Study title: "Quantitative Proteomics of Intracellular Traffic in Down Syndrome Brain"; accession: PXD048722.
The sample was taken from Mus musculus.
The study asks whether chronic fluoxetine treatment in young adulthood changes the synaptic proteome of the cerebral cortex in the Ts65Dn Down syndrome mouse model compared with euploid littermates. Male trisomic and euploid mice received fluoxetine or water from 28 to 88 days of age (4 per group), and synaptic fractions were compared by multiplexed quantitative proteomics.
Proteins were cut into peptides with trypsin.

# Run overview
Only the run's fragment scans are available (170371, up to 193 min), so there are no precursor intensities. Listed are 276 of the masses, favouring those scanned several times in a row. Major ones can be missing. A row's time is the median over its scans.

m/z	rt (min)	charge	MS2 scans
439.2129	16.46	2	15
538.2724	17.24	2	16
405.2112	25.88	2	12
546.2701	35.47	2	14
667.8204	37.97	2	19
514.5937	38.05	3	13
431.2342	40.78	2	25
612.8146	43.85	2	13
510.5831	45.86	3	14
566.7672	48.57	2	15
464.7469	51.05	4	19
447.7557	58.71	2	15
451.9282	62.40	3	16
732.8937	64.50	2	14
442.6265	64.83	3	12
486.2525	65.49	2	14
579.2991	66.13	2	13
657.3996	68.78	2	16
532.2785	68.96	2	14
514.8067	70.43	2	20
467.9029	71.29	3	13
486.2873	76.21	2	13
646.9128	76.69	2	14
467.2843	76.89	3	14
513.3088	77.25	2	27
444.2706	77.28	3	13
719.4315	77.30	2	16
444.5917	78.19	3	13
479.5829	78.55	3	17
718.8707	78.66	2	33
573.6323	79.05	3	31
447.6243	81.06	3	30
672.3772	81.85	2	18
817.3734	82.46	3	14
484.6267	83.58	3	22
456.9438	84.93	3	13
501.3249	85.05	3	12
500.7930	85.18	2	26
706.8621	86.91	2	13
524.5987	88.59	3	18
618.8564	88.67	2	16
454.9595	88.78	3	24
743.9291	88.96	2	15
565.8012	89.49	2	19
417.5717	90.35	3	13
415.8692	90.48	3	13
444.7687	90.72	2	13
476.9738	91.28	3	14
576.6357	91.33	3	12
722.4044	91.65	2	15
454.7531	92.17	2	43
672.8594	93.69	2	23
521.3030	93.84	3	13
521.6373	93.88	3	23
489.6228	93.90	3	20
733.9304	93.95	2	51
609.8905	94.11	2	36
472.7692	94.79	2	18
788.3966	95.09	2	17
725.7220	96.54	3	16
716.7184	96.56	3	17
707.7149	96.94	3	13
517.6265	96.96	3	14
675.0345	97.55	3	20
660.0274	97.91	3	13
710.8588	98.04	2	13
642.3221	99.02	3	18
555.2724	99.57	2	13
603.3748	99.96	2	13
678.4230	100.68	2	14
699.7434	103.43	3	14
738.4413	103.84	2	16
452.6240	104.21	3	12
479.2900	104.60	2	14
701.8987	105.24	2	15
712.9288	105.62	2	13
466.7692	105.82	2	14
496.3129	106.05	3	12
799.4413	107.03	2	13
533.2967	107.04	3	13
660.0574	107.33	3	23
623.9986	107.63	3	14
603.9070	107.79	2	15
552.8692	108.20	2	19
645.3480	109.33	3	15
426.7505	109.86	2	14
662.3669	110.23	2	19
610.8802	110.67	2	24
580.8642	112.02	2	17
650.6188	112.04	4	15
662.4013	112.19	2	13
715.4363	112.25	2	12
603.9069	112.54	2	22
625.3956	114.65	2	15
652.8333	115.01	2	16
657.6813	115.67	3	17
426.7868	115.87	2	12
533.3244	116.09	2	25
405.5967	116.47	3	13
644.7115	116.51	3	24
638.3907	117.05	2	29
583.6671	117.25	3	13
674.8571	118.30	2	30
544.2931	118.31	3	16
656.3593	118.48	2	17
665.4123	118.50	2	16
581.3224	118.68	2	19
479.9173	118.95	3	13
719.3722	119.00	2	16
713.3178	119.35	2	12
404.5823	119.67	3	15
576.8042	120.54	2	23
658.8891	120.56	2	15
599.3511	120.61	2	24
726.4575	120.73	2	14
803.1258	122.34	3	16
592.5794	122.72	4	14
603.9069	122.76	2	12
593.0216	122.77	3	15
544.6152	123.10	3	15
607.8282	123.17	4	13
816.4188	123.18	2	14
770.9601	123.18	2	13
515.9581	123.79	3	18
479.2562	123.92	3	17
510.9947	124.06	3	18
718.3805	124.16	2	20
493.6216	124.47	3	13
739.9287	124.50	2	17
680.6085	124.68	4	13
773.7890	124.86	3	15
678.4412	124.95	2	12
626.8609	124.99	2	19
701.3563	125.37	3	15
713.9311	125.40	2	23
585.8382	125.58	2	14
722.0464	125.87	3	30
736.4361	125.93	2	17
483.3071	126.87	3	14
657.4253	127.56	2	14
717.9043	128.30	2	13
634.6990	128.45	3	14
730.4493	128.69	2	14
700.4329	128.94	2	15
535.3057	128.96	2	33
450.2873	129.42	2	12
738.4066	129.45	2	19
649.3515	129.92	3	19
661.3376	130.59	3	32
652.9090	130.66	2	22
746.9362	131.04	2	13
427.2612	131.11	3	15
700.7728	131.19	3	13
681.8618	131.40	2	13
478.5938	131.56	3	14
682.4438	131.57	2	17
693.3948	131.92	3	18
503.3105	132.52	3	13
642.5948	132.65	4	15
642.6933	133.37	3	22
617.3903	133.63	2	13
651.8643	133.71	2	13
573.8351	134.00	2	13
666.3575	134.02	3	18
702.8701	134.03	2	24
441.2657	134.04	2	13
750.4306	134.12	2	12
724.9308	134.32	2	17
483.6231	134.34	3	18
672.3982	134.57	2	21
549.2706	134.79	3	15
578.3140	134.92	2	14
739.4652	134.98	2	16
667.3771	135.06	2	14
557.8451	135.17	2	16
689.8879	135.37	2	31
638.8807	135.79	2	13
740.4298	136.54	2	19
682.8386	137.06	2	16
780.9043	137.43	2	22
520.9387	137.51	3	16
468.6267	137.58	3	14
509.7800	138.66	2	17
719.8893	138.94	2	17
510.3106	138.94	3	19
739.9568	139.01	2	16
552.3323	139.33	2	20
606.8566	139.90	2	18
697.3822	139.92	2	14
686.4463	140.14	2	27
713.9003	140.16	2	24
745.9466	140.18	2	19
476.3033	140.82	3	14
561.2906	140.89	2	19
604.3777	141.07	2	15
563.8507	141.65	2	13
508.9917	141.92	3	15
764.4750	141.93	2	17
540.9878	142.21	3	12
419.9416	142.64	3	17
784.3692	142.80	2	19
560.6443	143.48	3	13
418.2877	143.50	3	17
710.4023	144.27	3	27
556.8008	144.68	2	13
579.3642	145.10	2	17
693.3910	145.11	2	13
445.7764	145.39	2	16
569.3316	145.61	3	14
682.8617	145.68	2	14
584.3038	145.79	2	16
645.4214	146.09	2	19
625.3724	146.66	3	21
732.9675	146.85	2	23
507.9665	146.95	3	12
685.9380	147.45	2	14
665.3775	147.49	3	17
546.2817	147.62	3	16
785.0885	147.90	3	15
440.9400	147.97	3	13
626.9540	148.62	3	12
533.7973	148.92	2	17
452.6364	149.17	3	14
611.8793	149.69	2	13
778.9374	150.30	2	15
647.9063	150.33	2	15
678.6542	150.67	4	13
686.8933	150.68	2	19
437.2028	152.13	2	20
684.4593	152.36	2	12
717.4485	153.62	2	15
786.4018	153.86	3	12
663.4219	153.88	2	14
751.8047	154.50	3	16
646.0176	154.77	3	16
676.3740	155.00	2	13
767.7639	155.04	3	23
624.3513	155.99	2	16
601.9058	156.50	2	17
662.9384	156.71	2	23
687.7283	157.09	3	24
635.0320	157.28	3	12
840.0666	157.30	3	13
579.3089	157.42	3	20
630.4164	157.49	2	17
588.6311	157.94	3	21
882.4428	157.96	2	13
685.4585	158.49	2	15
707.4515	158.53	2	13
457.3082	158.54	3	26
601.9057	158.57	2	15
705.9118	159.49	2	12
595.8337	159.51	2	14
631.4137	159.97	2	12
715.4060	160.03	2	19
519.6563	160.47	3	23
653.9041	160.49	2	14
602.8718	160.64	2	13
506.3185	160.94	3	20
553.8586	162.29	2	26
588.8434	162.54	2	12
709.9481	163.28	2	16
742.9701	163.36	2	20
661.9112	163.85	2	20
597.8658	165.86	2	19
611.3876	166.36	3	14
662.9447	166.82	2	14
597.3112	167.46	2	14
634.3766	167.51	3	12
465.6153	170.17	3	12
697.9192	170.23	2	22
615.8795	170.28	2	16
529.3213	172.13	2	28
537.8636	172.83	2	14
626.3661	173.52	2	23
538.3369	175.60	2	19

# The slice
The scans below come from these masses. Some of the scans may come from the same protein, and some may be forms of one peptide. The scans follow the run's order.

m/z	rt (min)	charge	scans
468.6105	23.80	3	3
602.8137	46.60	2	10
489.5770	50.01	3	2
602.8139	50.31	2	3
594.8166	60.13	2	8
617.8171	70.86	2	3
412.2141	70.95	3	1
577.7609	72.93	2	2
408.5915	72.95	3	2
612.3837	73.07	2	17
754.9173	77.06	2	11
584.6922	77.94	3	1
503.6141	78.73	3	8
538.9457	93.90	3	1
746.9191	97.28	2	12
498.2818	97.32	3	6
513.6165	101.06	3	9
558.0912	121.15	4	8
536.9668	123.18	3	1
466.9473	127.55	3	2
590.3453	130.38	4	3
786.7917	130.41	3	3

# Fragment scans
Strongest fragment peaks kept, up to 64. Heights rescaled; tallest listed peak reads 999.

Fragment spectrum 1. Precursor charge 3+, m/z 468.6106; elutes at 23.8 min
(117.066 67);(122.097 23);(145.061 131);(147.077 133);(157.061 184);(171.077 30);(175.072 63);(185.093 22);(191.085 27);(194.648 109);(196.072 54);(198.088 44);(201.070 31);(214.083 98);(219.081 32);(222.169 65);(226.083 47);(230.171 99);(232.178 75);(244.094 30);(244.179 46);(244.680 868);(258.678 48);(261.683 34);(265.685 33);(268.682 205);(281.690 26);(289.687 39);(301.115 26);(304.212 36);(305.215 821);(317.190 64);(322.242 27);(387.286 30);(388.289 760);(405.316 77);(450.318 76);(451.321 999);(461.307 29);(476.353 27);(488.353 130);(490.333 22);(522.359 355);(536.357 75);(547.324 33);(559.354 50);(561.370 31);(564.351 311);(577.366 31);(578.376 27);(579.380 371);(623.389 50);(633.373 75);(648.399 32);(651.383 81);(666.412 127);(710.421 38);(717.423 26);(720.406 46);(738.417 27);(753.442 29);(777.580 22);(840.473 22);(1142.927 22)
Fragment assignments: {"y2^2": 261.683, "tag ion": 305.215, "b3-H2O^2": 317.190, "a1": 405.316, "y1": 451.321, "y2": 522.359, "a2": 536.357, "b2-NH3": 547.324, "y3-H2O": 561.370, "b2": 564.351, "y3": 579.380, "a3": 623.389, "b3-H2O": 633.373, "y4-H2O": 648.399, "b3": 651.383, "y4": 666.412, "a4": 710.421, "b4-H2O": 720.406, "b4": 738.417, "y5": 753.442, "y6": 840.473}
Top candidate: K[+304.2071]MSSSGAK[+304.2071]
ID confidence: low, 50%
Next best: [+304.2071]-KMSSSGAK[+304.2071] [low, 45%]
Protein: 2',3'-cyclic-nucleotide 3'-phosphodiesterase (Cnp, P16330)

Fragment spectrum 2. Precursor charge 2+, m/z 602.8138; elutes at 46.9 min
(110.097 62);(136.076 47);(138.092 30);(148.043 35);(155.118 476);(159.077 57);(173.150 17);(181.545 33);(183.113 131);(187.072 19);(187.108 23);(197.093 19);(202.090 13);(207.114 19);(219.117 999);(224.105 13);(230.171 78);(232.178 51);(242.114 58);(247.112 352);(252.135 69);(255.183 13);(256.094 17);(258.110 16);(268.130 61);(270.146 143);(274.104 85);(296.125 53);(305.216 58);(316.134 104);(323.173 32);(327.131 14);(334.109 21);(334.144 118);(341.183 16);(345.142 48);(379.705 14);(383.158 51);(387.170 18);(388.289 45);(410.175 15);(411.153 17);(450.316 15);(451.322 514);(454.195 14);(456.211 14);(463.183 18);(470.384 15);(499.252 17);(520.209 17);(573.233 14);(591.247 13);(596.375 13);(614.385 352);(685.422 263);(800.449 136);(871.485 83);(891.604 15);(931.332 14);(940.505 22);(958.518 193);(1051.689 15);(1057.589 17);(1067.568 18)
Fragment assignments: {"immonium Y": 136.076, "SA internal": 159.077, "b2-CH4SO": 183.113, "AD internal": 187.072, "VS internal": 187.108, "a2": 219.117, "b2": 247.112, "SAD-H2O internal": 256.094, "ADA internal": 258.110, "b3-CH4SO": 270.146, "SAD internal": 274.104, "tag ion": 305.216, "b3-H2O": 316.134, "b3": 334.144, "b4-CH4SO": 341.183, "SADA internal": 345.142, "b4-H2O": 387.170, "y1": 451.322, "b5-CH4SO": 456.211, "b5": 520.209, "b6-H2O": 573.233, "b6": 591.247, "y2-H2O": 596.375, "y2": 614.385, "y3": 685.422, "y4": 800.449, "y5": 871.485, "y6-H2O": 940.505, "y6": 958.518, "y7": 1057.589}
Top candidate: M[+15.9949]VSADAYK[+304.2071]
ID confidence: very high, 99%
Protein: 2',3'-cyclic-nucleotide 3'-phosphodiesterase (Cnp, P16330)

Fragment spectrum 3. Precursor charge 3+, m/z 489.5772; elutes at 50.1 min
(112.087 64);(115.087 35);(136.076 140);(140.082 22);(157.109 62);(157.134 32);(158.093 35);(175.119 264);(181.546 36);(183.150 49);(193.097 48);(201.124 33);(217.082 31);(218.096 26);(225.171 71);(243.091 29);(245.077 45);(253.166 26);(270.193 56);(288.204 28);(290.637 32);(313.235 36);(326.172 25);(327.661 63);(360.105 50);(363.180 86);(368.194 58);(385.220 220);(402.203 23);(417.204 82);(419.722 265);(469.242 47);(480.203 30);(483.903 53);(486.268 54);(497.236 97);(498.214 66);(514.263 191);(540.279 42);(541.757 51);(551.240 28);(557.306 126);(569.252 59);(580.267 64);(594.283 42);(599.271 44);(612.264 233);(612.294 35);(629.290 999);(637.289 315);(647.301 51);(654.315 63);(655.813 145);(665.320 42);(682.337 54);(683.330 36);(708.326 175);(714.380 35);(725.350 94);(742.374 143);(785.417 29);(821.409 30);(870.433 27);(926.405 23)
Fragment assignments: {"immonium R-NH3": 112.087, "immonium Y": 136.076, "y1-H2O": 157.109, "y1-NH3": 158.093, "y1": 175.119, "DE-CO internal": 217.082, "DE internal": 245.077, "b2-NH3": 253.166, "b2": 270.193, "y4-NH3^2": 290.637, "y5^2": 327.661, "DED internal": 360.105, "y6^2": 363.180, "b3-NH3": 368.194, "b3": 385.220, "y3-NH3": 417.204, "y7^2": 419.722, "GYCR internal": 480.203, "p-NH3^3": 483.903, "a4": 486.268, "b4-NH3": 497.236, "b4": 514.263, "y9^2": 541.757, "y4-NH3": 580.267, "y10^2": 599.271, "b5-NH3": 612.264, "b5": 629.290, "y5-NH3": 637.289, "y11-NH3^2": 647.301, "y5": 654.315, "y11^2": 655.813, "y6-NH3": 708.326, "a6": 714.380, "y6": 725.350, "b6": 742.374, "y7-NH3": 821.409, "b8": 870.433}
Top candidate: RLDEDLAGYCRR
ID confidence: very high, 99%
Protein: 2',3'-cyclic-nucleotide 3'-phosphodiesterase (Cnp, P16330)

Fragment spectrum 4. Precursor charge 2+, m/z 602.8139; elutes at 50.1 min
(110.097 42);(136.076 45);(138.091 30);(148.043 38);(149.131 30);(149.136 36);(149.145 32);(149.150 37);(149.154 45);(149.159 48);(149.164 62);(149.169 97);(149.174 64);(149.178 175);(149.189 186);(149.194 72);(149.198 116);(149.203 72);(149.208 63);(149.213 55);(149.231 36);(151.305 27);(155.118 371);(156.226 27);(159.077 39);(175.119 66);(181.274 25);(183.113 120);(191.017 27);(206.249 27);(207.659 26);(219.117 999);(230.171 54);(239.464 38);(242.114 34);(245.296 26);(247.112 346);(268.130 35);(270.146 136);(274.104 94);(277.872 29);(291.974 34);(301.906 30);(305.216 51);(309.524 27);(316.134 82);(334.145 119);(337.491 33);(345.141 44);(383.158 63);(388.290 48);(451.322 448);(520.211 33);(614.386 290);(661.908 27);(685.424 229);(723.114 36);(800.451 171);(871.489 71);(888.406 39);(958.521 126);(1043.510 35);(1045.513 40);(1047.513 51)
The same precursor as scan 2, but 3 min later. Recurring here: scan 2's b3, b5, y1, y2, y3, y4, y5 and y6.
Fragment assignments: {"immonium Y": 136.076, "SA internal": 159.077, "b2-CH4SO": 183.113, "a2": 219.117, "b2": 247.112, "b3-CH4SO": 270.146, "SAD internal": 274.104, "tag ion": 305.216, "b3-H2O": 316.134, "b3": 334.145, "SADA internal": 345.141, "y1": 451.322, "b5": 520.211, "y2": 614.386, "y3": 685.424, "y4": 800.451, "y5": 871.489, "y6": 958.521}
Top candidate: M[+15.9949]VSADAYK[+304.2071]
ID confidence: very high, 99%
Protein: 2',3'-cyclic-nucleotide 3'-phosphodiesterase (Cnp, P16330)

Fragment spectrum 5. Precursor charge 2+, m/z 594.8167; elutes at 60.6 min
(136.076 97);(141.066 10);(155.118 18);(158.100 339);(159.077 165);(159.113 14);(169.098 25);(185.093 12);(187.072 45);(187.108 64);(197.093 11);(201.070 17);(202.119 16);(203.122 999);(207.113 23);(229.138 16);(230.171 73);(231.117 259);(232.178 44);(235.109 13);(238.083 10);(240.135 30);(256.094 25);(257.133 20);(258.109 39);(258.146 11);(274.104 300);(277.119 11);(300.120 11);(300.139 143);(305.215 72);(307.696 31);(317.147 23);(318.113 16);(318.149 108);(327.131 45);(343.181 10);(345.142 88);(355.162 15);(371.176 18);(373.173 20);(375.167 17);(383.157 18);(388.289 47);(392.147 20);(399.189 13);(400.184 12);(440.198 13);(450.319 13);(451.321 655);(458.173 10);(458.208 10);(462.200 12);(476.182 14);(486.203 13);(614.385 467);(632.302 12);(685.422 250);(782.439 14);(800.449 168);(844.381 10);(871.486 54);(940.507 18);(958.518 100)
Against scan 2, this peptide measures about 15.99 Da lighter. The peaks in common include scan 2's y1, y2, y3, y4, y5 and y6. Shifted by that mass: scan 2's b2 to 231.117, b3 to 318.149.
Fragment assignments: {"immonium Y": 136.076, "SA-H2O internal": 141.066, "SA internal": 159.077, "VS-CO internal": 159.113, "VS-H2O internal": 169.098, "AD internal": 187.072, "VS internal": 187.108, "a2": 203.122, "AY-CO internal": 207.113, "b2": 231.117, "AY internal": 235.109, "VSA-H2O internal": 240.135, "SAD-H2O internal": 256.094, "ADA internal": 258.109, "VSA internal": 258.146, "SAD internal": 274.104, "b3-H2O": 300.139, "tag ion": 305.215, "b3": 318.149, "SADA internal": 345.142, "b4-H2O": 371.176, "VSAD internal": 373.173, "y1": 451.321, "b5-H2O": 486.203, "y2": 614.385, "y3": 685.422, "y4-H2O": 782.439, "y4": 800.449, "y5": 871.486, "y6-H2O": 940.507, "y6": 958.518}
Top candidate: MVSADAYK[+304.2071]
ID confidence: very high, 99%
Protein: 2',3'-cyclic-nucleotide 3'-phosphodiesterase (Cnp, P16330)

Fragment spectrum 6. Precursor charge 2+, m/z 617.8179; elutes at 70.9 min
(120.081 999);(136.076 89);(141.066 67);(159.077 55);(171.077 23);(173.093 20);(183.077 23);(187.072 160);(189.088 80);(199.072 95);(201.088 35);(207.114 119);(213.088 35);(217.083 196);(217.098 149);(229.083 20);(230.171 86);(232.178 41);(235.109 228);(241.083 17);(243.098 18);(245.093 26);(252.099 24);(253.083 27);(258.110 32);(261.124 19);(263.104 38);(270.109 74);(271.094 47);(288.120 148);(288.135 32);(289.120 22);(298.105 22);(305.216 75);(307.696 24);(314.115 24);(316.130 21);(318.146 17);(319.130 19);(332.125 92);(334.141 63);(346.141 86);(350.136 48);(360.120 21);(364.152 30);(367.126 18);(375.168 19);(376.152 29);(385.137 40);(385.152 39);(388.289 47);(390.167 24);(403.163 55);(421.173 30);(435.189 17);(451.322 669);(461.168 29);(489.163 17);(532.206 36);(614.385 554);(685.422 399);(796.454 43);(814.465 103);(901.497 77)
Fragment assignments: {"immonium F": 120.081, "immonium Y": 136.076, "a2": 159.077, "EA-CO internal": 173.093, "EA-H2O internal": 183.077, "b2": 187.072, "SE-CO internal": 189.088, "SE-H2O internal": 199.072, "EA internal": 201.088, "FS-CO internal": 207.114, "SE internal": 217.083, "FS-H2O internal": 217.098, "FS internal": 235.109, "DF internal": 263.104, "SEA-H2O internal": 270.109, "SEA internal": 288.120, "tag ion": 305.216, "b3-H2O": 316.130, "DFS-H2O internal": 332.125, "b3": 334.141, "FSE-H2O internal": 346.141, "DFS internal": 350.136, "FSE internal": 364.152, "b4-H2O": 403.163, "b4": 421.173, "FSEA internal": 435.189, "y1": 451.322, "b5-H2O": 532.206, "y2": 614.385, "y3": 685.422, "y4-H2O": 796.454, "y4": 814.465, "y5": 901.497}
Top candidate: ADFSEAYK[+304.2071]
ID confidence: very high, 99%
Protein: 2',3'-cyclic-nucleotide 3'-phosphodiesterase (Cnp, P16330)

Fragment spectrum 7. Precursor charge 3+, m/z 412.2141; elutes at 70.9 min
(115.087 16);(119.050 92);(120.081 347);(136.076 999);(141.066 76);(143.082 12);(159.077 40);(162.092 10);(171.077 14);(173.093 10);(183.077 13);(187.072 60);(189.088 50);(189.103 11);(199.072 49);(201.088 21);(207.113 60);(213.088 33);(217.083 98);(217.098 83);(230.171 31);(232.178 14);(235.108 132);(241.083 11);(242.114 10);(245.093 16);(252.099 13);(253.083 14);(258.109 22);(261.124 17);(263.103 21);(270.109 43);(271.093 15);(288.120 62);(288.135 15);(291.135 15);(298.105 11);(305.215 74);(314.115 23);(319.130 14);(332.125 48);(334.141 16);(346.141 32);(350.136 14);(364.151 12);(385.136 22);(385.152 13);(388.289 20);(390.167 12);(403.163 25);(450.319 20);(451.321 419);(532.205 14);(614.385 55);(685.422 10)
The same neutral mass as scan 6, at another charge and at about the same time. Shared peaks include that scan's b2, b3, y1, y2 and y3.
Fragment assignments: {"immonium F": 120.081, "immonium Y": 136.076, "a2": 159.077, "EA-CO internal": 173.093, "EA-H2O internal": 183.077, "b2": 187.072, "SE-CO internal": 189.088, "SE-H2O internal": 199.072, "EA internal": 201.088, "FS-CO internal": 207.113, "SE internal": 217.083, "FS-H2O internal": 217.098, "FS internal": 235.108, "DF internal": 263.103, "SEA-H2O internal": 270.109, "SEA internal": 288.120, "tag ion": 305.215, "DFS-H2O internal": 332.125, "b3": 334.141, "FSE-H2O internal": 346.141, "DFS internal": 350.136, "FSE internal": 364.151, "b4-H2O": 403.163, "y1": 451.321, "b5-H2O": 532.205, "y2": 614.385, "y3": 685.422}
Top candidate: ADFSEAYK[+304.2071]
ID confidence: very high, 98%
Protein: 2',3'-cyclic-nucleotide 3'-phosphodiesterase (Cnp, P16330)

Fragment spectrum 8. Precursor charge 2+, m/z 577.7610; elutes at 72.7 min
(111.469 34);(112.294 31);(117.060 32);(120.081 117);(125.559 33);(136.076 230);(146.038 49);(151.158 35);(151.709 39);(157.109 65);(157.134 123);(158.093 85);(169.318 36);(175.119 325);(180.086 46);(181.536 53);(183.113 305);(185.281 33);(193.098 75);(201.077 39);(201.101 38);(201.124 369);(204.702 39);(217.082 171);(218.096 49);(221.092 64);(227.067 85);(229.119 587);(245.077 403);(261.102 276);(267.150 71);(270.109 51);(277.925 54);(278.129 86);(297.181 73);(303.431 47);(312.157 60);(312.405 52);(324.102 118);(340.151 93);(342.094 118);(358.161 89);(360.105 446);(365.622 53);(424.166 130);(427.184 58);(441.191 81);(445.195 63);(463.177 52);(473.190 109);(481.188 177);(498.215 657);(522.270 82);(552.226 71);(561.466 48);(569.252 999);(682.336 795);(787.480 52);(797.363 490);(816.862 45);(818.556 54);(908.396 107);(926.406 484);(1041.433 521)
Fragment assignments: {"immonium Y": 136.076, "y1-H2O": 157.109, "y1-NH3": 158.093, "y1": 175.119, "GY-CO internal": 193.098, "a2": 201.124, "DE-CO internal": 217.082, "GY internal": 221.092, "DE-H2O internal": 227.067, "b2": 229.119, "DE internal": 245.077, "y2-NH3": 261.102, "y2": 278.129, "GYC internal": 324.102, "b3-H2O": 340.151, "DED-H2O internal": 342.094, "b3": 358.161, "DED internal": 360.105, "y3-NH3": 424.166, "y3": 441.191, "a4": 445.195, "b4": 473.190, "y4-NH3": 481.188, "y4": 498.215, "y5-NH3": 552.226, "y5": 569.252, "y6": 682.336, "y7": 797.363, "y8-H2O": 908.396, "y8": 926.406, "y9": 1041.433}
Top candidate: LDEDLAGYCR
ID confidence: very high, 99%
Protein: 2',3'-cyclic-nucleotide 3'-phosphodiesterase (Cnp, P16330)

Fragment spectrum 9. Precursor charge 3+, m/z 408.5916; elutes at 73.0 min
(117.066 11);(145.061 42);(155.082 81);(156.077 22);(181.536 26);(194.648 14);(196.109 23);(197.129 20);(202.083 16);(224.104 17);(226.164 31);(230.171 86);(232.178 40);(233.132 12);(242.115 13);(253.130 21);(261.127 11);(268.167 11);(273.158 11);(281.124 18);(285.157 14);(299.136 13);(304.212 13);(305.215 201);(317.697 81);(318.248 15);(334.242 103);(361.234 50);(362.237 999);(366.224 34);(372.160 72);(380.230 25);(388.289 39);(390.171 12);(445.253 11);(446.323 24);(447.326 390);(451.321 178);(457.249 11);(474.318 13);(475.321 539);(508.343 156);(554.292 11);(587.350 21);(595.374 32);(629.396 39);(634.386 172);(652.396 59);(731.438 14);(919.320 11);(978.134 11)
Fragment assignments: {"GS-CO internal": 117.066, "GS internal": 145.061, "PG internal": 155.082, "GSG internal": 202.083, "PGS-H2O internal": 224.104, "y1^2": 226.164, "PGS internal": 242.115, "LPG internal": 268.167, "PGSG internal": 299.136, "tag ion": 305.215, "y4-H2O^2": 317.697, "a1": 334.242, "b1": 362.237, "y5-H2O^2": 366.224, "a2": 447.326, "y1": 451.321, "b2": 475.321, "y2": 508.343, "y3": 595.374, "b4": 629.396, "y4-H2O": 634.386, "y4": 652.396, "y5-H2O": 731.438}
Top candidate: [+304.2071]-GLPGSGK[+304.2071]
ID confidence: very high, 99%
Protein: 2',3'-cyclic-nucleotide 3'-phosphodiesterase (Cnp, P16330) (or a close relative)

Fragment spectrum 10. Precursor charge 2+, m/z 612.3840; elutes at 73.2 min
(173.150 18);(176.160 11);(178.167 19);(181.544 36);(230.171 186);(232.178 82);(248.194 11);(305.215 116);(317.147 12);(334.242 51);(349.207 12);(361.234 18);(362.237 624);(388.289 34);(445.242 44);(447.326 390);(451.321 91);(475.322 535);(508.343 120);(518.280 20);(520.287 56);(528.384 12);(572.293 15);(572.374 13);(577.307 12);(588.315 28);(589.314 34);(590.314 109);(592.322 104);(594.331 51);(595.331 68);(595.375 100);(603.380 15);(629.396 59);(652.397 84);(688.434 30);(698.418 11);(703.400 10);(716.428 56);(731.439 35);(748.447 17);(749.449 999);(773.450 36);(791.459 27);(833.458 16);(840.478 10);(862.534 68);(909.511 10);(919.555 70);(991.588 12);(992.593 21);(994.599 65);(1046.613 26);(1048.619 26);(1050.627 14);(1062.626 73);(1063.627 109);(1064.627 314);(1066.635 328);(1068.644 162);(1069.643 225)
The same neutral mass as scan 9, at another charge and at about the same time. The peaks in common include scan 9's b1, b2, b4, y1, y2, y3 and y4.
Fragment assignments: {"tag ion": 305.215, "a1": 334.242, "b1": 362.237, "a2": 447.326, "y1": 451.321, "b2": 475.322, "y2": 508.343, "b3": 572.374, "y3": 595.375, "p-H2O^2": 603.380, "b4": 629.396, "y4": 652.397, "a5": 688.434, "b5-H2O": 698.418, "b5": 716.428, "y5-H2O": 731.439, "y5": 749.449, "b6": 773.450, "y6": 862.534}
Top candidate: [+304.2071]-GLPGSGK[+304.2071]
ID confidence: very high, 99%
Protein: 2',3'-cyclic-nucleotide 3'-phosphodiesterase (Cnp, P16330) (or a close relative)

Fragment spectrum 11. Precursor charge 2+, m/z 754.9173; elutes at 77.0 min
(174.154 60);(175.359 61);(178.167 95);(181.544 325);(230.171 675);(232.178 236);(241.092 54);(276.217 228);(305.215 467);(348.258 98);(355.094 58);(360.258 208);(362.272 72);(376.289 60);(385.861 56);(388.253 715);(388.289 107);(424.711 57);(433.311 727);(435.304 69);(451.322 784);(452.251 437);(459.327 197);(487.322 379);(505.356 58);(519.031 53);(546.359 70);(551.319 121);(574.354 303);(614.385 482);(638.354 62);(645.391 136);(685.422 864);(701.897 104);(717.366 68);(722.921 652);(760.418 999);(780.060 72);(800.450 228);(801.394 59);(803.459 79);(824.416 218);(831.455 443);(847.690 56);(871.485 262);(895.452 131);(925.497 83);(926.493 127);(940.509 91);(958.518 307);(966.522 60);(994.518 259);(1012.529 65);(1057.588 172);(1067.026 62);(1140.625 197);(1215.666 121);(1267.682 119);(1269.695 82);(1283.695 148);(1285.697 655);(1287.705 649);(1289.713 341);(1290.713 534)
Compared with scan 4, the neutral mass is about 304.21 Da heavier. Recurring here: that scan's y1, y2, y3, y4, y5 and y6. Moved by the same mass: that scan's b2 to 551.319, b3 to 638.354, b5 to 824.416.
Fragment assignments: {"tag ion": 305.215, "y1-H2O": 433.311, "y1": 451.322, "b1": 452.251, "b2-CH4SO": 487.322, "b2": 551.319, "b3-CH4SO": 574.354, "y2": 614.385, "b3": 638.354, "b4-CH4SO": 645.391, "y3": 685.422, "p-CH4SO^2": 722.921, "b5-CH4SO": 760.418, "y4": 800.450, "b5": 824.416, "b6-CH4SO": 831.455, "y5": 871.485, "b6": 895.452, "y6-H2O": 940.509, "y6": 958.518, "b7-CH4SO": 994.518, "y7": 1057.588}
Top candidate: [+304.2071]-M[+15.9949]VSADAYK[+304.2071]
ID confidence: very high, 99%
Protein: 2',3'-cyclic-nucleotide 3'-phosphodiesterase (Cnp, P16330)

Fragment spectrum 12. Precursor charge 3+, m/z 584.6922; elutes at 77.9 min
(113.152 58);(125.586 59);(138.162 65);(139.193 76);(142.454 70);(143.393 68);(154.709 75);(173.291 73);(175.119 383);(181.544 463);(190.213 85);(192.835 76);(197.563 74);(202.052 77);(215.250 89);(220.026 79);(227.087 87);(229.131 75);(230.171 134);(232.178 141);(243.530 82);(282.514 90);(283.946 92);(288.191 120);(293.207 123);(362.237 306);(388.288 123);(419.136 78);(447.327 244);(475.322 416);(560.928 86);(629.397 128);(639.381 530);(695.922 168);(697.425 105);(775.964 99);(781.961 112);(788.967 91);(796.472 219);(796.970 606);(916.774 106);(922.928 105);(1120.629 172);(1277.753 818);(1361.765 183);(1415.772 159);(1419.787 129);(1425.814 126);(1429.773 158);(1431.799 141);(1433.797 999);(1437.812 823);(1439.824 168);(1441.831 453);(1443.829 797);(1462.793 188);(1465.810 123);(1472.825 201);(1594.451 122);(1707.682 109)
Compared with scan 10, the neutral mass is about 528.30 Da heavier. Recurring here: scan 10's b1, b2 and b4. Shifted by that mass: scan 10's y5 to 1277.753 (y10 here).
Fragment assignments: {"y1": 175.119, "y2-NH3": 229.131, "b1": 362.237, "a2": 447.327, "b2": 475.322, "b4": 629.397, "y10^2": 639.381, "y11^2": 695.922, "b9^2": 697.425, "y10": 1277.753}
Top candidate: [+304.2071]-GLPGSGK[+304.2071]STLAR
ID confidence: high, 90%
Protein: 2',3'-cyclic-nucleotide 3'-phosphodiesterase (Cnp, P16330)

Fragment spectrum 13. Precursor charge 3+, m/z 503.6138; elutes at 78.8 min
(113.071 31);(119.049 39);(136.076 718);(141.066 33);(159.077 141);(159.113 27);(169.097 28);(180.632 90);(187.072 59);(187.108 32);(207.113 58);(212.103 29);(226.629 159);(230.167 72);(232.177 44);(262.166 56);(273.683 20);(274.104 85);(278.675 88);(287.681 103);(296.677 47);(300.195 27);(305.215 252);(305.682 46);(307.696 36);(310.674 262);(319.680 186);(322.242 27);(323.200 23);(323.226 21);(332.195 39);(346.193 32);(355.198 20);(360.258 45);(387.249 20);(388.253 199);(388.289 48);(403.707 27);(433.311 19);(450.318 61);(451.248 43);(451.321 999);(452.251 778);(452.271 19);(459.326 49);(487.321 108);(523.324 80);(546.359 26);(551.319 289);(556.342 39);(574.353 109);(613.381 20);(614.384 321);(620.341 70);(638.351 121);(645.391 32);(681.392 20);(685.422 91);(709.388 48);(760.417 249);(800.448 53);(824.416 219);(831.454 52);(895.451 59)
Same neutral mass as scan 11, in a different charge state, but 2 min later. Shared peaks include that scan's b2, b3, b5, b6, y1, y2, y3 and y4.
Fragment assignments: {"immonium Y": 136.076, "SA-H2O internal": 141.066, "SA internal": 159.077, "VS-CO internal": 159.113, "VS-H2O internal": 169.097, "AD internal": 187.072, "VS internal": 187.108, "SAD internal": 274.104, "tag ion": 305.215, "y2^2": 307.696, "y1-H2O": 433.311, "y1": 451.321, "b1": 452.251, "b2-CH4SO": 487.321, "a2": 523.324, "b2": 551.319, "b3-CH4SO": 574.353, "y2": 614.384, "b3-H2O": 620.341, "b3": 638.351, "b4-CH4SO": 645.391, "a4": 681.392, "y3": 685.422, "b4": 709.388, "b5-CH4SO": 760.417, "y4": 800.448, "b5": 824.416, "b6-CH4SO": 831.454, "b6": 895.451}
Top candidate: [+304.2071]-M[+15.9949]VSADAYK[+304.2071]
ID confidence: very high, 99%
Protein: 2',3'-cyclic-nucleotide 3'-phosphodiesterase (Cnp, P16330)

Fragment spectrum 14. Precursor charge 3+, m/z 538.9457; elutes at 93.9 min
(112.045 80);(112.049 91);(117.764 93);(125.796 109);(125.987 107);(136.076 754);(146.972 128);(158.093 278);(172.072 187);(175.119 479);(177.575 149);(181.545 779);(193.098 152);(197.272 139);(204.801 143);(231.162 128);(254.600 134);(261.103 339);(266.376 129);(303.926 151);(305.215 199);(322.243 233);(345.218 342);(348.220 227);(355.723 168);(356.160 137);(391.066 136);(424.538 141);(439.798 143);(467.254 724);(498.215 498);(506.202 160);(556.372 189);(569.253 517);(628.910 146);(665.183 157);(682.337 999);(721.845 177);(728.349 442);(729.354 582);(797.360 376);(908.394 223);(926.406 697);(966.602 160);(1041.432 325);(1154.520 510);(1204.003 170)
Against scan 8, this peptide measures about 460.31 Da heavier. Recurring here: scan 8's y1, y4, y5, y6, y7, y8 and y9.
Fragment assignments: {"immonium Y": 136.076, "y1-NH3": 158.093, "y1": 175.119, "b1^2": 231.162, "y2-NH3": 261.103, "tag ion": 305.215, "b3^2": 345.218, "b5^2": 467.254, "y4": 498.215, "y5": 569.253, "y6": 682.337, "y7": 797.360, "y8-H2O": 908.394, "y8": 926.406, "y9": 1041.432, "y10": 1154.520}
Top candidate: [+304.2071]-RLDEDLAGYCR
ID confidence: very high, 99%
Protein: 2',3'-cyclic-nucleotide 3'-phosphodiesterase (Cnp, P16330)

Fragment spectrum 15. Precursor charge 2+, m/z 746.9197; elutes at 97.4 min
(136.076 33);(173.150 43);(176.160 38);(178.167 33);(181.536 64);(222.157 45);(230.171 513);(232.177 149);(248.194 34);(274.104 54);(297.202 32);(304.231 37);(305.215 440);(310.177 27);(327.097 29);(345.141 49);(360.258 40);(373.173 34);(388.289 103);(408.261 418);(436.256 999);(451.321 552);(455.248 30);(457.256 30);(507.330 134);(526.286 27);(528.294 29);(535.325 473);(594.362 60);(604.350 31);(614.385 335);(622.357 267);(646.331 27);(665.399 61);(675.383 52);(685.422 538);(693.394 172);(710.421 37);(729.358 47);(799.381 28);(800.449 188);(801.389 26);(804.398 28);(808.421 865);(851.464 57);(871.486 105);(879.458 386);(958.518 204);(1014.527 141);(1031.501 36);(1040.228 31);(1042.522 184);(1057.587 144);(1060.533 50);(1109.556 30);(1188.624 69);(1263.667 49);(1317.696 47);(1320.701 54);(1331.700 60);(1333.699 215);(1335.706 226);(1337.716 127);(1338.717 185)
Compared with scan 5, the neutral mass is about 304.21 Da heavier. The peaks in common include scan 5's y1, y2, y3, y4, y5 and y6. Moved by the same mass: that scan's b2 to 535.325, b3 to 622.357.
Fragment assignments: {"immonium Y": 136.076, "SAD internal": 274.104, "tag ion": 305.215, "SADA internal": 345.141, "VSAD internal": 373.173, "a1": 408.261, "b1": 436.256, "y1": 451.321, "a2": 507.330, "b2": 535.325, "a3": 594.362, "b3-H2O": 604.350, "y2": 614.385, "b3": 622.357, "a4": 665.399, "b4-H2O": 675.383, "y3": 685.422, "b4": 693.394, "y4": 800.449, "b5": 808.421, "a6": 851.464, "y5": 871.486, "b6": 879.458, "y6": 958.518, "a7": 1014.527, "b7": 1042.522, "y7": 1057.587}
Top candidate: [+304.2071]-MVSADAYK[+304.2071]
ID confidence: very high, 99%
Protein: 2',3'-cyclic-nucleotide 3'-phosphodiesterase (Cnp, P16330)

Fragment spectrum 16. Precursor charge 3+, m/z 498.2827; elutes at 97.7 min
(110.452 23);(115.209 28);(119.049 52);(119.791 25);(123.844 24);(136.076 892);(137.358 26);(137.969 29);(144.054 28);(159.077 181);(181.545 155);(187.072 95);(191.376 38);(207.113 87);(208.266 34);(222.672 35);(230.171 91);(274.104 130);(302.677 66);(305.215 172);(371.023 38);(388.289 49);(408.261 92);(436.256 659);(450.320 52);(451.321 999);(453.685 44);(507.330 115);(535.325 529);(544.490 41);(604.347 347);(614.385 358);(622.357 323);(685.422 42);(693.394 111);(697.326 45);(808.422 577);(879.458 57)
Same neutral mass as scan 15, in a different charge state and at about the same time. Shared peaks include scan 15's b2, b3, b4, b5, b6, y1, y2 and y3.
Fragment assignments: {"immonium Y": 136.076, "SA internal": 159.077, "AD internal": 187.072, "SAD internal": 274.104, "tag ion": 305.215, "a1": 408.261, "b1": 436.256, "y1": 451.321, "a2": 507.330, "b2": 535.325, "b3-H2O": 604.347, "y2": 614.385, "b3": 622.357, "y3": 685.422, "b4": 693.394, "b5": 808.422, "b6": 879.458}
Top candidate: [+304.2071]-MVSADAYK[+304.2071]
ID confidence: very high, 99%
Protein: 2',3'-cyclic-nucleotide 3'-phosphodiesterase (Cnp, P16330)

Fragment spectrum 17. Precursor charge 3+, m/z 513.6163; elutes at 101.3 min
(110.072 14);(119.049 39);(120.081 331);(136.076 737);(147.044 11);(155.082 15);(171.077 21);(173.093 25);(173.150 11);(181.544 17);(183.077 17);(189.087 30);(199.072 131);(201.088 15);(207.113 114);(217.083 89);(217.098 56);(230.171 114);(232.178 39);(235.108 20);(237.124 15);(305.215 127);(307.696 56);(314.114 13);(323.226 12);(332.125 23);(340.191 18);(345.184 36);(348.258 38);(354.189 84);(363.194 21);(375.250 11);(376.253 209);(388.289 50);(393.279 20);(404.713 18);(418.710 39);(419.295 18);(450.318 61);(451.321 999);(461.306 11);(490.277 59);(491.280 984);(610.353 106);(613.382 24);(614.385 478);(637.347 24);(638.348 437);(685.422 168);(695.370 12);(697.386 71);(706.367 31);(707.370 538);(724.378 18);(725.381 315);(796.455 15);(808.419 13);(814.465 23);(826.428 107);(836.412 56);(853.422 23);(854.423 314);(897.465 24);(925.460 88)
Compared with scan 6, the neutral mass is about 304.21 Da heavier. Recurring here: scan 6's y1, y2, y3 and y4. Shifted by that mass: scan 6's b2 to 491.280, b3 to 638.348, b4 to 725.381.
Fragment assignments: {"immonium F": 120.081, "immonium Y": 136.076, "EA-CO internal": 173.093, "EA-H2O internal": 183.077, "SE-CO internal": 189.087, "SE-H2O internal": 199.072, "EA internal": 201.088, "FS-CO internal": 207.113, "SE internal": 217.083, "FS-H2O internal": 217.098, "FS internal": 235.108, "tag ion": 305.215, "y2^2": 307.696, "a1": 348.258, "b1": 376.253, "y1": 451.321, "b2": 491.280, "a3": 610.353, "y2": 614.385, "b3": 638.348, "y3": 685.422, "a4": 697.386, "b4-H2O": 707.370, "b4": 725.381, "y4-H2O": 796.455, "y4": 814.465, "a5": 826.428, "b5-H2O": 836.412, "b5": 854.423, "a6": 897.465, "b6": 925.460}
Top candidate: [+304.2071]-ADFSEAYK[+304.2071]
ID confidence: very high, 99%
Protein: 2',3'-cyclic-nucleotide 3'-phosphodiesterase (Cnp, P16330)

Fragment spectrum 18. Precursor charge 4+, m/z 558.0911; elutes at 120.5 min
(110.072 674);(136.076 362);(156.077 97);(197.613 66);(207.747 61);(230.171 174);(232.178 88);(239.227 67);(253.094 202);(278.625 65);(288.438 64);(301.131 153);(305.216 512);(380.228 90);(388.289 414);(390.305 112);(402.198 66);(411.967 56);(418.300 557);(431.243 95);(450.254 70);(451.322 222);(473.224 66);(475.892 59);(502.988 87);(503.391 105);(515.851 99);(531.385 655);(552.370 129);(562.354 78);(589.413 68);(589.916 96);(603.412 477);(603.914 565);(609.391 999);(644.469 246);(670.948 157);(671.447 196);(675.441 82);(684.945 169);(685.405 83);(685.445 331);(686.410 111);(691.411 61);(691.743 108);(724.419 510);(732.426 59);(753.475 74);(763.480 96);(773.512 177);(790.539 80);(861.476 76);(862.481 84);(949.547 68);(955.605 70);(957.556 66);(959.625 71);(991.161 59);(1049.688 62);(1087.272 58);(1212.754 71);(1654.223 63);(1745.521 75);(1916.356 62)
Fragment assignments: {"immonium H": 110.072, "immonium Y": 136.076, "HD internal": 253.094, "YH internal": 301.131, "tag ion": 305.216, "a1": 390.305, "b1": 418.300, "y5^2": 431.243, "y1": 451.322, "a2": 503.391, "b2": 531.385, "y2": 552.370, "EK[+304.2071] internal": 562.354, "b5^2": 603.412, "b5^2 M+1": 603.914, "y3": 609.391, "b3": 644.469, "LEK[+304.2071] internal": 675.441, "b6^2": 684.945, "y4": 724.419, "b7^2": 753.475, "b4": 773.512, "y5": 861.476, "EK[+304.2071]YH internal": 862.481}
Top candidate: [+304.2071]-LILEK[+304.2071]YHDGTK[+304.2071]
ID confidence: very high, 99%
Protein: 2',3'-cyclic-nucleotide 3'-phosphodiesterase (Cnp, P16330)

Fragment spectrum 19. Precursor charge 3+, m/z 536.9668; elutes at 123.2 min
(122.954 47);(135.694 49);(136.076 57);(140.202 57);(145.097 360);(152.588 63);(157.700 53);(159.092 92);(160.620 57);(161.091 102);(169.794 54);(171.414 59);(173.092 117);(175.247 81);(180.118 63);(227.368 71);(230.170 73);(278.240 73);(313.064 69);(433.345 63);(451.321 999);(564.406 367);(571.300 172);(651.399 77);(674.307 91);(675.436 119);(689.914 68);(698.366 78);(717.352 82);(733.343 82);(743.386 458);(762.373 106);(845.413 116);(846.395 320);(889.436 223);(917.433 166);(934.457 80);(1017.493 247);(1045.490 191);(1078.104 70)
Fragment assignments: {"a2": 145.097, "immonium W": 159.092, "b2": 173.092, "y1": 451.321, "y2": 564.406, "WRLD internal": 571.300, "y3-NH3": 675.436, "b6": 743.386, "b7": 846.395, "a8": 889.436, "b8": 917.433, "a9": 1017.493, "b9": 1045.490}
Top candidate: TAWRLDCAQLK[+304.2071]
ID confidence: very high, 99%
Protein: 2',3'-cyclic-nucleotide 3'-phosphodiesterase (Cnp, P16330)

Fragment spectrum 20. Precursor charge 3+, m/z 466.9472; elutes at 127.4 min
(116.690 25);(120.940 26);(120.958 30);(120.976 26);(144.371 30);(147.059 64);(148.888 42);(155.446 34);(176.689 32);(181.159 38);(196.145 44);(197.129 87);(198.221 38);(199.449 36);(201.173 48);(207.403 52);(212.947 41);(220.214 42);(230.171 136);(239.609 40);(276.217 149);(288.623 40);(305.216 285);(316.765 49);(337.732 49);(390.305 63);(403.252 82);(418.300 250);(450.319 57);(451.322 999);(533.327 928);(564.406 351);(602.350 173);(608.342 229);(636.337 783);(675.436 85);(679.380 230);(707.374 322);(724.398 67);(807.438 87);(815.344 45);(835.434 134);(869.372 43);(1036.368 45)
Relative to scan 19, the neutral mass is about 210.06 Da lighter. Shared peaks include scan 19's y1 and y2. Shifted by that mass: scan 19's b6 to 533.327 (b2 here), b7 to 636.337 (b3 here), b8 to 707.374 (b4 here), b9 to 835.434 (b5 here).
Fragment assignments: {"tag ion": 305.216, "a1": 390.305, "b1": 418.300, "y1": 451.322, "b2": 533.327, "y2": 564.406, "a3": 608.342, "b3": 636.337, "y3-NH3": 675.436, "a4": 679.380, "b4": 707.374, "a5": 807.438, "b5": 835.434}
Top candidate: [+304.2071]-LDCAQLK[+304.2071]
ID confidence: very high, 99%
Protein: 2',3'-cyclic-nucleotide 3'-phosphodiesterase (Cnp, P16330)

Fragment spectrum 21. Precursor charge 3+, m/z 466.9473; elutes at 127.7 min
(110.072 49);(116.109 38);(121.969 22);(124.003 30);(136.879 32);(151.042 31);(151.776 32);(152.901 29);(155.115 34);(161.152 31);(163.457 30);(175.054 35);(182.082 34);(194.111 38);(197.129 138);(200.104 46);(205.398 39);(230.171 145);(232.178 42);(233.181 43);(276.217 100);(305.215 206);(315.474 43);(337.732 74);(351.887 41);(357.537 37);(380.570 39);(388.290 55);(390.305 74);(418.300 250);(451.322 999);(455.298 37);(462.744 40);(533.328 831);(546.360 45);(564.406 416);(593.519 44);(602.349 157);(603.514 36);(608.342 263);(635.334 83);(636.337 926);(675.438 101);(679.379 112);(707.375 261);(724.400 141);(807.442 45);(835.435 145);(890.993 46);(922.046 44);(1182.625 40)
Same precursor as scan 20 and at about the same time. Recurring here: scan 20's b1, b2, b3, b4, b5, y1 and y2.
Fragment assignments: {"CA internal": 175.054, "AQ internal": 200.104, "tag ion": 305.215, "a1": 390.305, "b1": 418.300, "y1": 451.322, "b2": 533.328, "y2": 564.406, "a3": 608.342, "b3": 636.337, "y3-NH3": 675.438, "a4": 679.379, "b4": 707.375, "a5": 807.442, "b5": 835.435}
Top candidate: [+304.2071]-LDCAQLK[+304.2071]
ID confidence: very high, 99%
Protein: 2',3'-cyclic-nucleotide 3'-phosphodiesterase (Cnp, P16330)

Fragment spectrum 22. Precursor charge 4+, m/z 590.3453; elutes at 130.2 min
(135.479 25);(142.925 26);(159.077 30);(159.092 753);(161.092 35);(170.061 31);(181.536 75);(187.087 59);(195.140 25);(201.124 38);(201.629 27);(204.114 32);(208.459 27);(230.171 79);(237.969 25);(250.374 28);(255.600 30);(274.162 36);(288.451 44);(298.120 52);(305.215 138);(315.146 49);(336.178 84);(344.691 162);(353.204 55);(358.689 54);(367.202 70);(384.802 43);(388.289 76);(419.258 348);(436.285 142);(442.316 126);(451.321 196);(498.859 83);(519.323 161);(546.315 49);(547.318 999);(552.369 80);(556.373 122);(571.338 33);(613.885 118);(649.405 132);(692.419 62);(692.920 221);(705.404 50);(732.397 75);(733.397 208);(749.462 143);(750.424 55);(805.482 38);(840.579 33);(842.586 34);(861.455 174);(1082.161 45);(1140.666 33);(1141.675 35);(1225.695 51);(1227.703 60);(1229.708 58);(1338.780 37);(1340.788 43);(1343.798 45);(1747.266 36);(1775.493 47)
Fragment assignments: {"SA internal": 159.077, "immonium W": 159.092, "LS internal": 201.124, "tag ion": 305.215, "QW internal": 315.146, "b1": 419.258, "y2^2": 442.316, "y1": 451.321, "y3^2": 498.859, "a2": 519.323, "b2": 547.318, "y4^2": 556.373, "y5^2": 613.885, "y6^2": 649.405, "y7^2": 692.920, "a3": 705.404, "b3": 733.397, "y8^2": 749.462, "b4": 861.455}
Top candidate: [+304.2071]-NQWQLSADDLK[+304.2071]K[+304.2071]
ID confidence: very high, 99%
Protein: 2',3'-cyclic-nucleotide 3'-phosphodiesterase (Cnp, P16330)

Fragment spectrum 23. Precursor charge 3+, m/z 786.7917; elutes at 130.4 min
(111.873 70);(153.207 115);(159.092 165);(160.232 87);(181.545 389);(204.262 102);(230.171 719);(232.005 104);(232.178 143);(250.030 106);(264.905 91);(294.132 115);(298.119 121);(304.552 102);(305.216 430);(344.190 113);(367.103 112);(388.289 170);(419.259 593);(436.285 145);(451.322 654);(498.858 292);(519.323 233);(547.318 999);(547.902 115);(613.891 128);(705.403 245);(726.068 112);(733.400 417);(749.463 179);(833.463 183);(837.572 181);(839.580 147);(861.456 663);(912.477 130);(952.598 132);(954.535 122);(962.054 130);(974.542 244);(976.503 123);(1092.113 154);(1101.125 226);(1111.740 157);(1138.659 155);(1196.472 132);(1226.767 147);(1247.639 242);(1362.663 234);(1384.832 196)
The same neutral mass as scan 22, in a different charge state and at about the same time. The peaks in common include that scan's b1, b2, b3, b4, y1, y3^2, y5^2 and y8^2.
Fragment assignments: {"immonium W": 159.092, "tag ion": 305.216, "b1": 419.259, "y1": 451.322, "y3^2": 498.858, "a2": 519.323, "b2": 547.318, "y5^2": 613.891, "a3": 705.403, "b3": 733.400, "y8^2": 749.463, "a4": 833.463, "b4": 861.456, "b11^2": 954.535, "y11-NH3^2": 962.054, "b5": 974.542, "y4": 1111.740, "y5": 1226.767, "b8": 1247.639, "b9": 1362.663, "y7": 1384.832}
Top candidate: [+304.2071]-NQWQLSADDLK[+304.2071]K[+304.2071]
ID confidence: very high, 99%
Protein: 2',3'-cyclic-nucleotide 3'-phosphodiesterase (Cnp, P16330)

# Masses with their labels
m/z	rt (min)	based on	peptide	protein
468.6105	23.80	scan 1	K[+304.2071]MSSSGAK[+304.2071] (site uncertain)	Cnp
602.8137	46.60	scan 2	M[+15.9949]VSADAYK[+304.2071]	Cnp
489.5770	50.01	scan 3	RLDEDLAGYCRR	Cnp
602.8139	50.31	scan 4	M[+15.9949]VSADAYK[+304.2071]	Cnp
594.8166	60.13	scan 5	MVSADAYK[+304.2071]	Cnp
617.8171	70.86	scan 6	ADFSEAYK[+304.2071]	Cnp
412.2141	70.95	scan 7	ADFSEAYK[+304.2071]	Cnp
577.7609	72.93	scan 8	LDEDLAGYCR	Cnp
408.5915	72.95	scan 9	[+304.2071]-GLPGSGK[+304.2071]	Cnp (or a close relative)
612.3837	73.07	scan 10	[+304.2071]-GLPGSGK[+304.2071]	Cnp (or a close relative)
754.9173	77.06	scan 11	[+304.2071]-M[+15.9949]VSADAYK[+304.2071]	Cnp
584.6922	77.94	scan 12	[+304.2071]-GLPGSGK[+304.2071]STLAR	Cnp
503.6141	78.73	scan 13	[+304.2071]-M[+15.9949]VSADAYK[+304.2071]	Cnp
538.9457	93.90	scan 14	[+304.2071]-RLDEDLAGYCR	Cnp
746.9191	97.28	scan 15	[+304.2071]-MVSADAYK[+304.2071]	Cnp
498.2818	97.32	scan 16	[+304.2071]-MVSADAYK[+304.2071]	Cnp
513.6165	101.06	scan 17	[+304.2071]-ADFSEAYK[+304.2071]	Cnp
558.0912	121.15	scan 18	[+304.2071]-LILEK[+304.2071]YHDGTK[+304.2071]	Cnp
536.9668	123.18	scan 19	TAWRLDCAQLK[+304.2071]	Cnp
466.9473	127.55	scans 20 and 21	[+304.2071]-LDCAQLK[+304.2071]	Cnp
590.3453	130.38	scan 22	[+304.2071]-NQWQLSADDLK[+304.2071]K[+304.2071]	Cnp
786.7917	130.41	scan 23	[+304.2071]-NQWQLSADDLK[+304.2071]K[+304.2071]	Cnp

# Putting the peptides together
- Scans 1, 2, 3, 4, 5, 6, 7, 8, 9, 10, 11, 12, 13, 14, 15, 16, 17, 18, 19, 20, 21, 22 and 23: 12 peptides of 2',3'-cyclic-nucleotide 3'-phosphodiesterase (Cnp, P16330). These scans cover residues 20-27, 57-87, 94-113, 151-161 and 164-175 of its 420 residues. 1 of the peptides could also come from a close relative.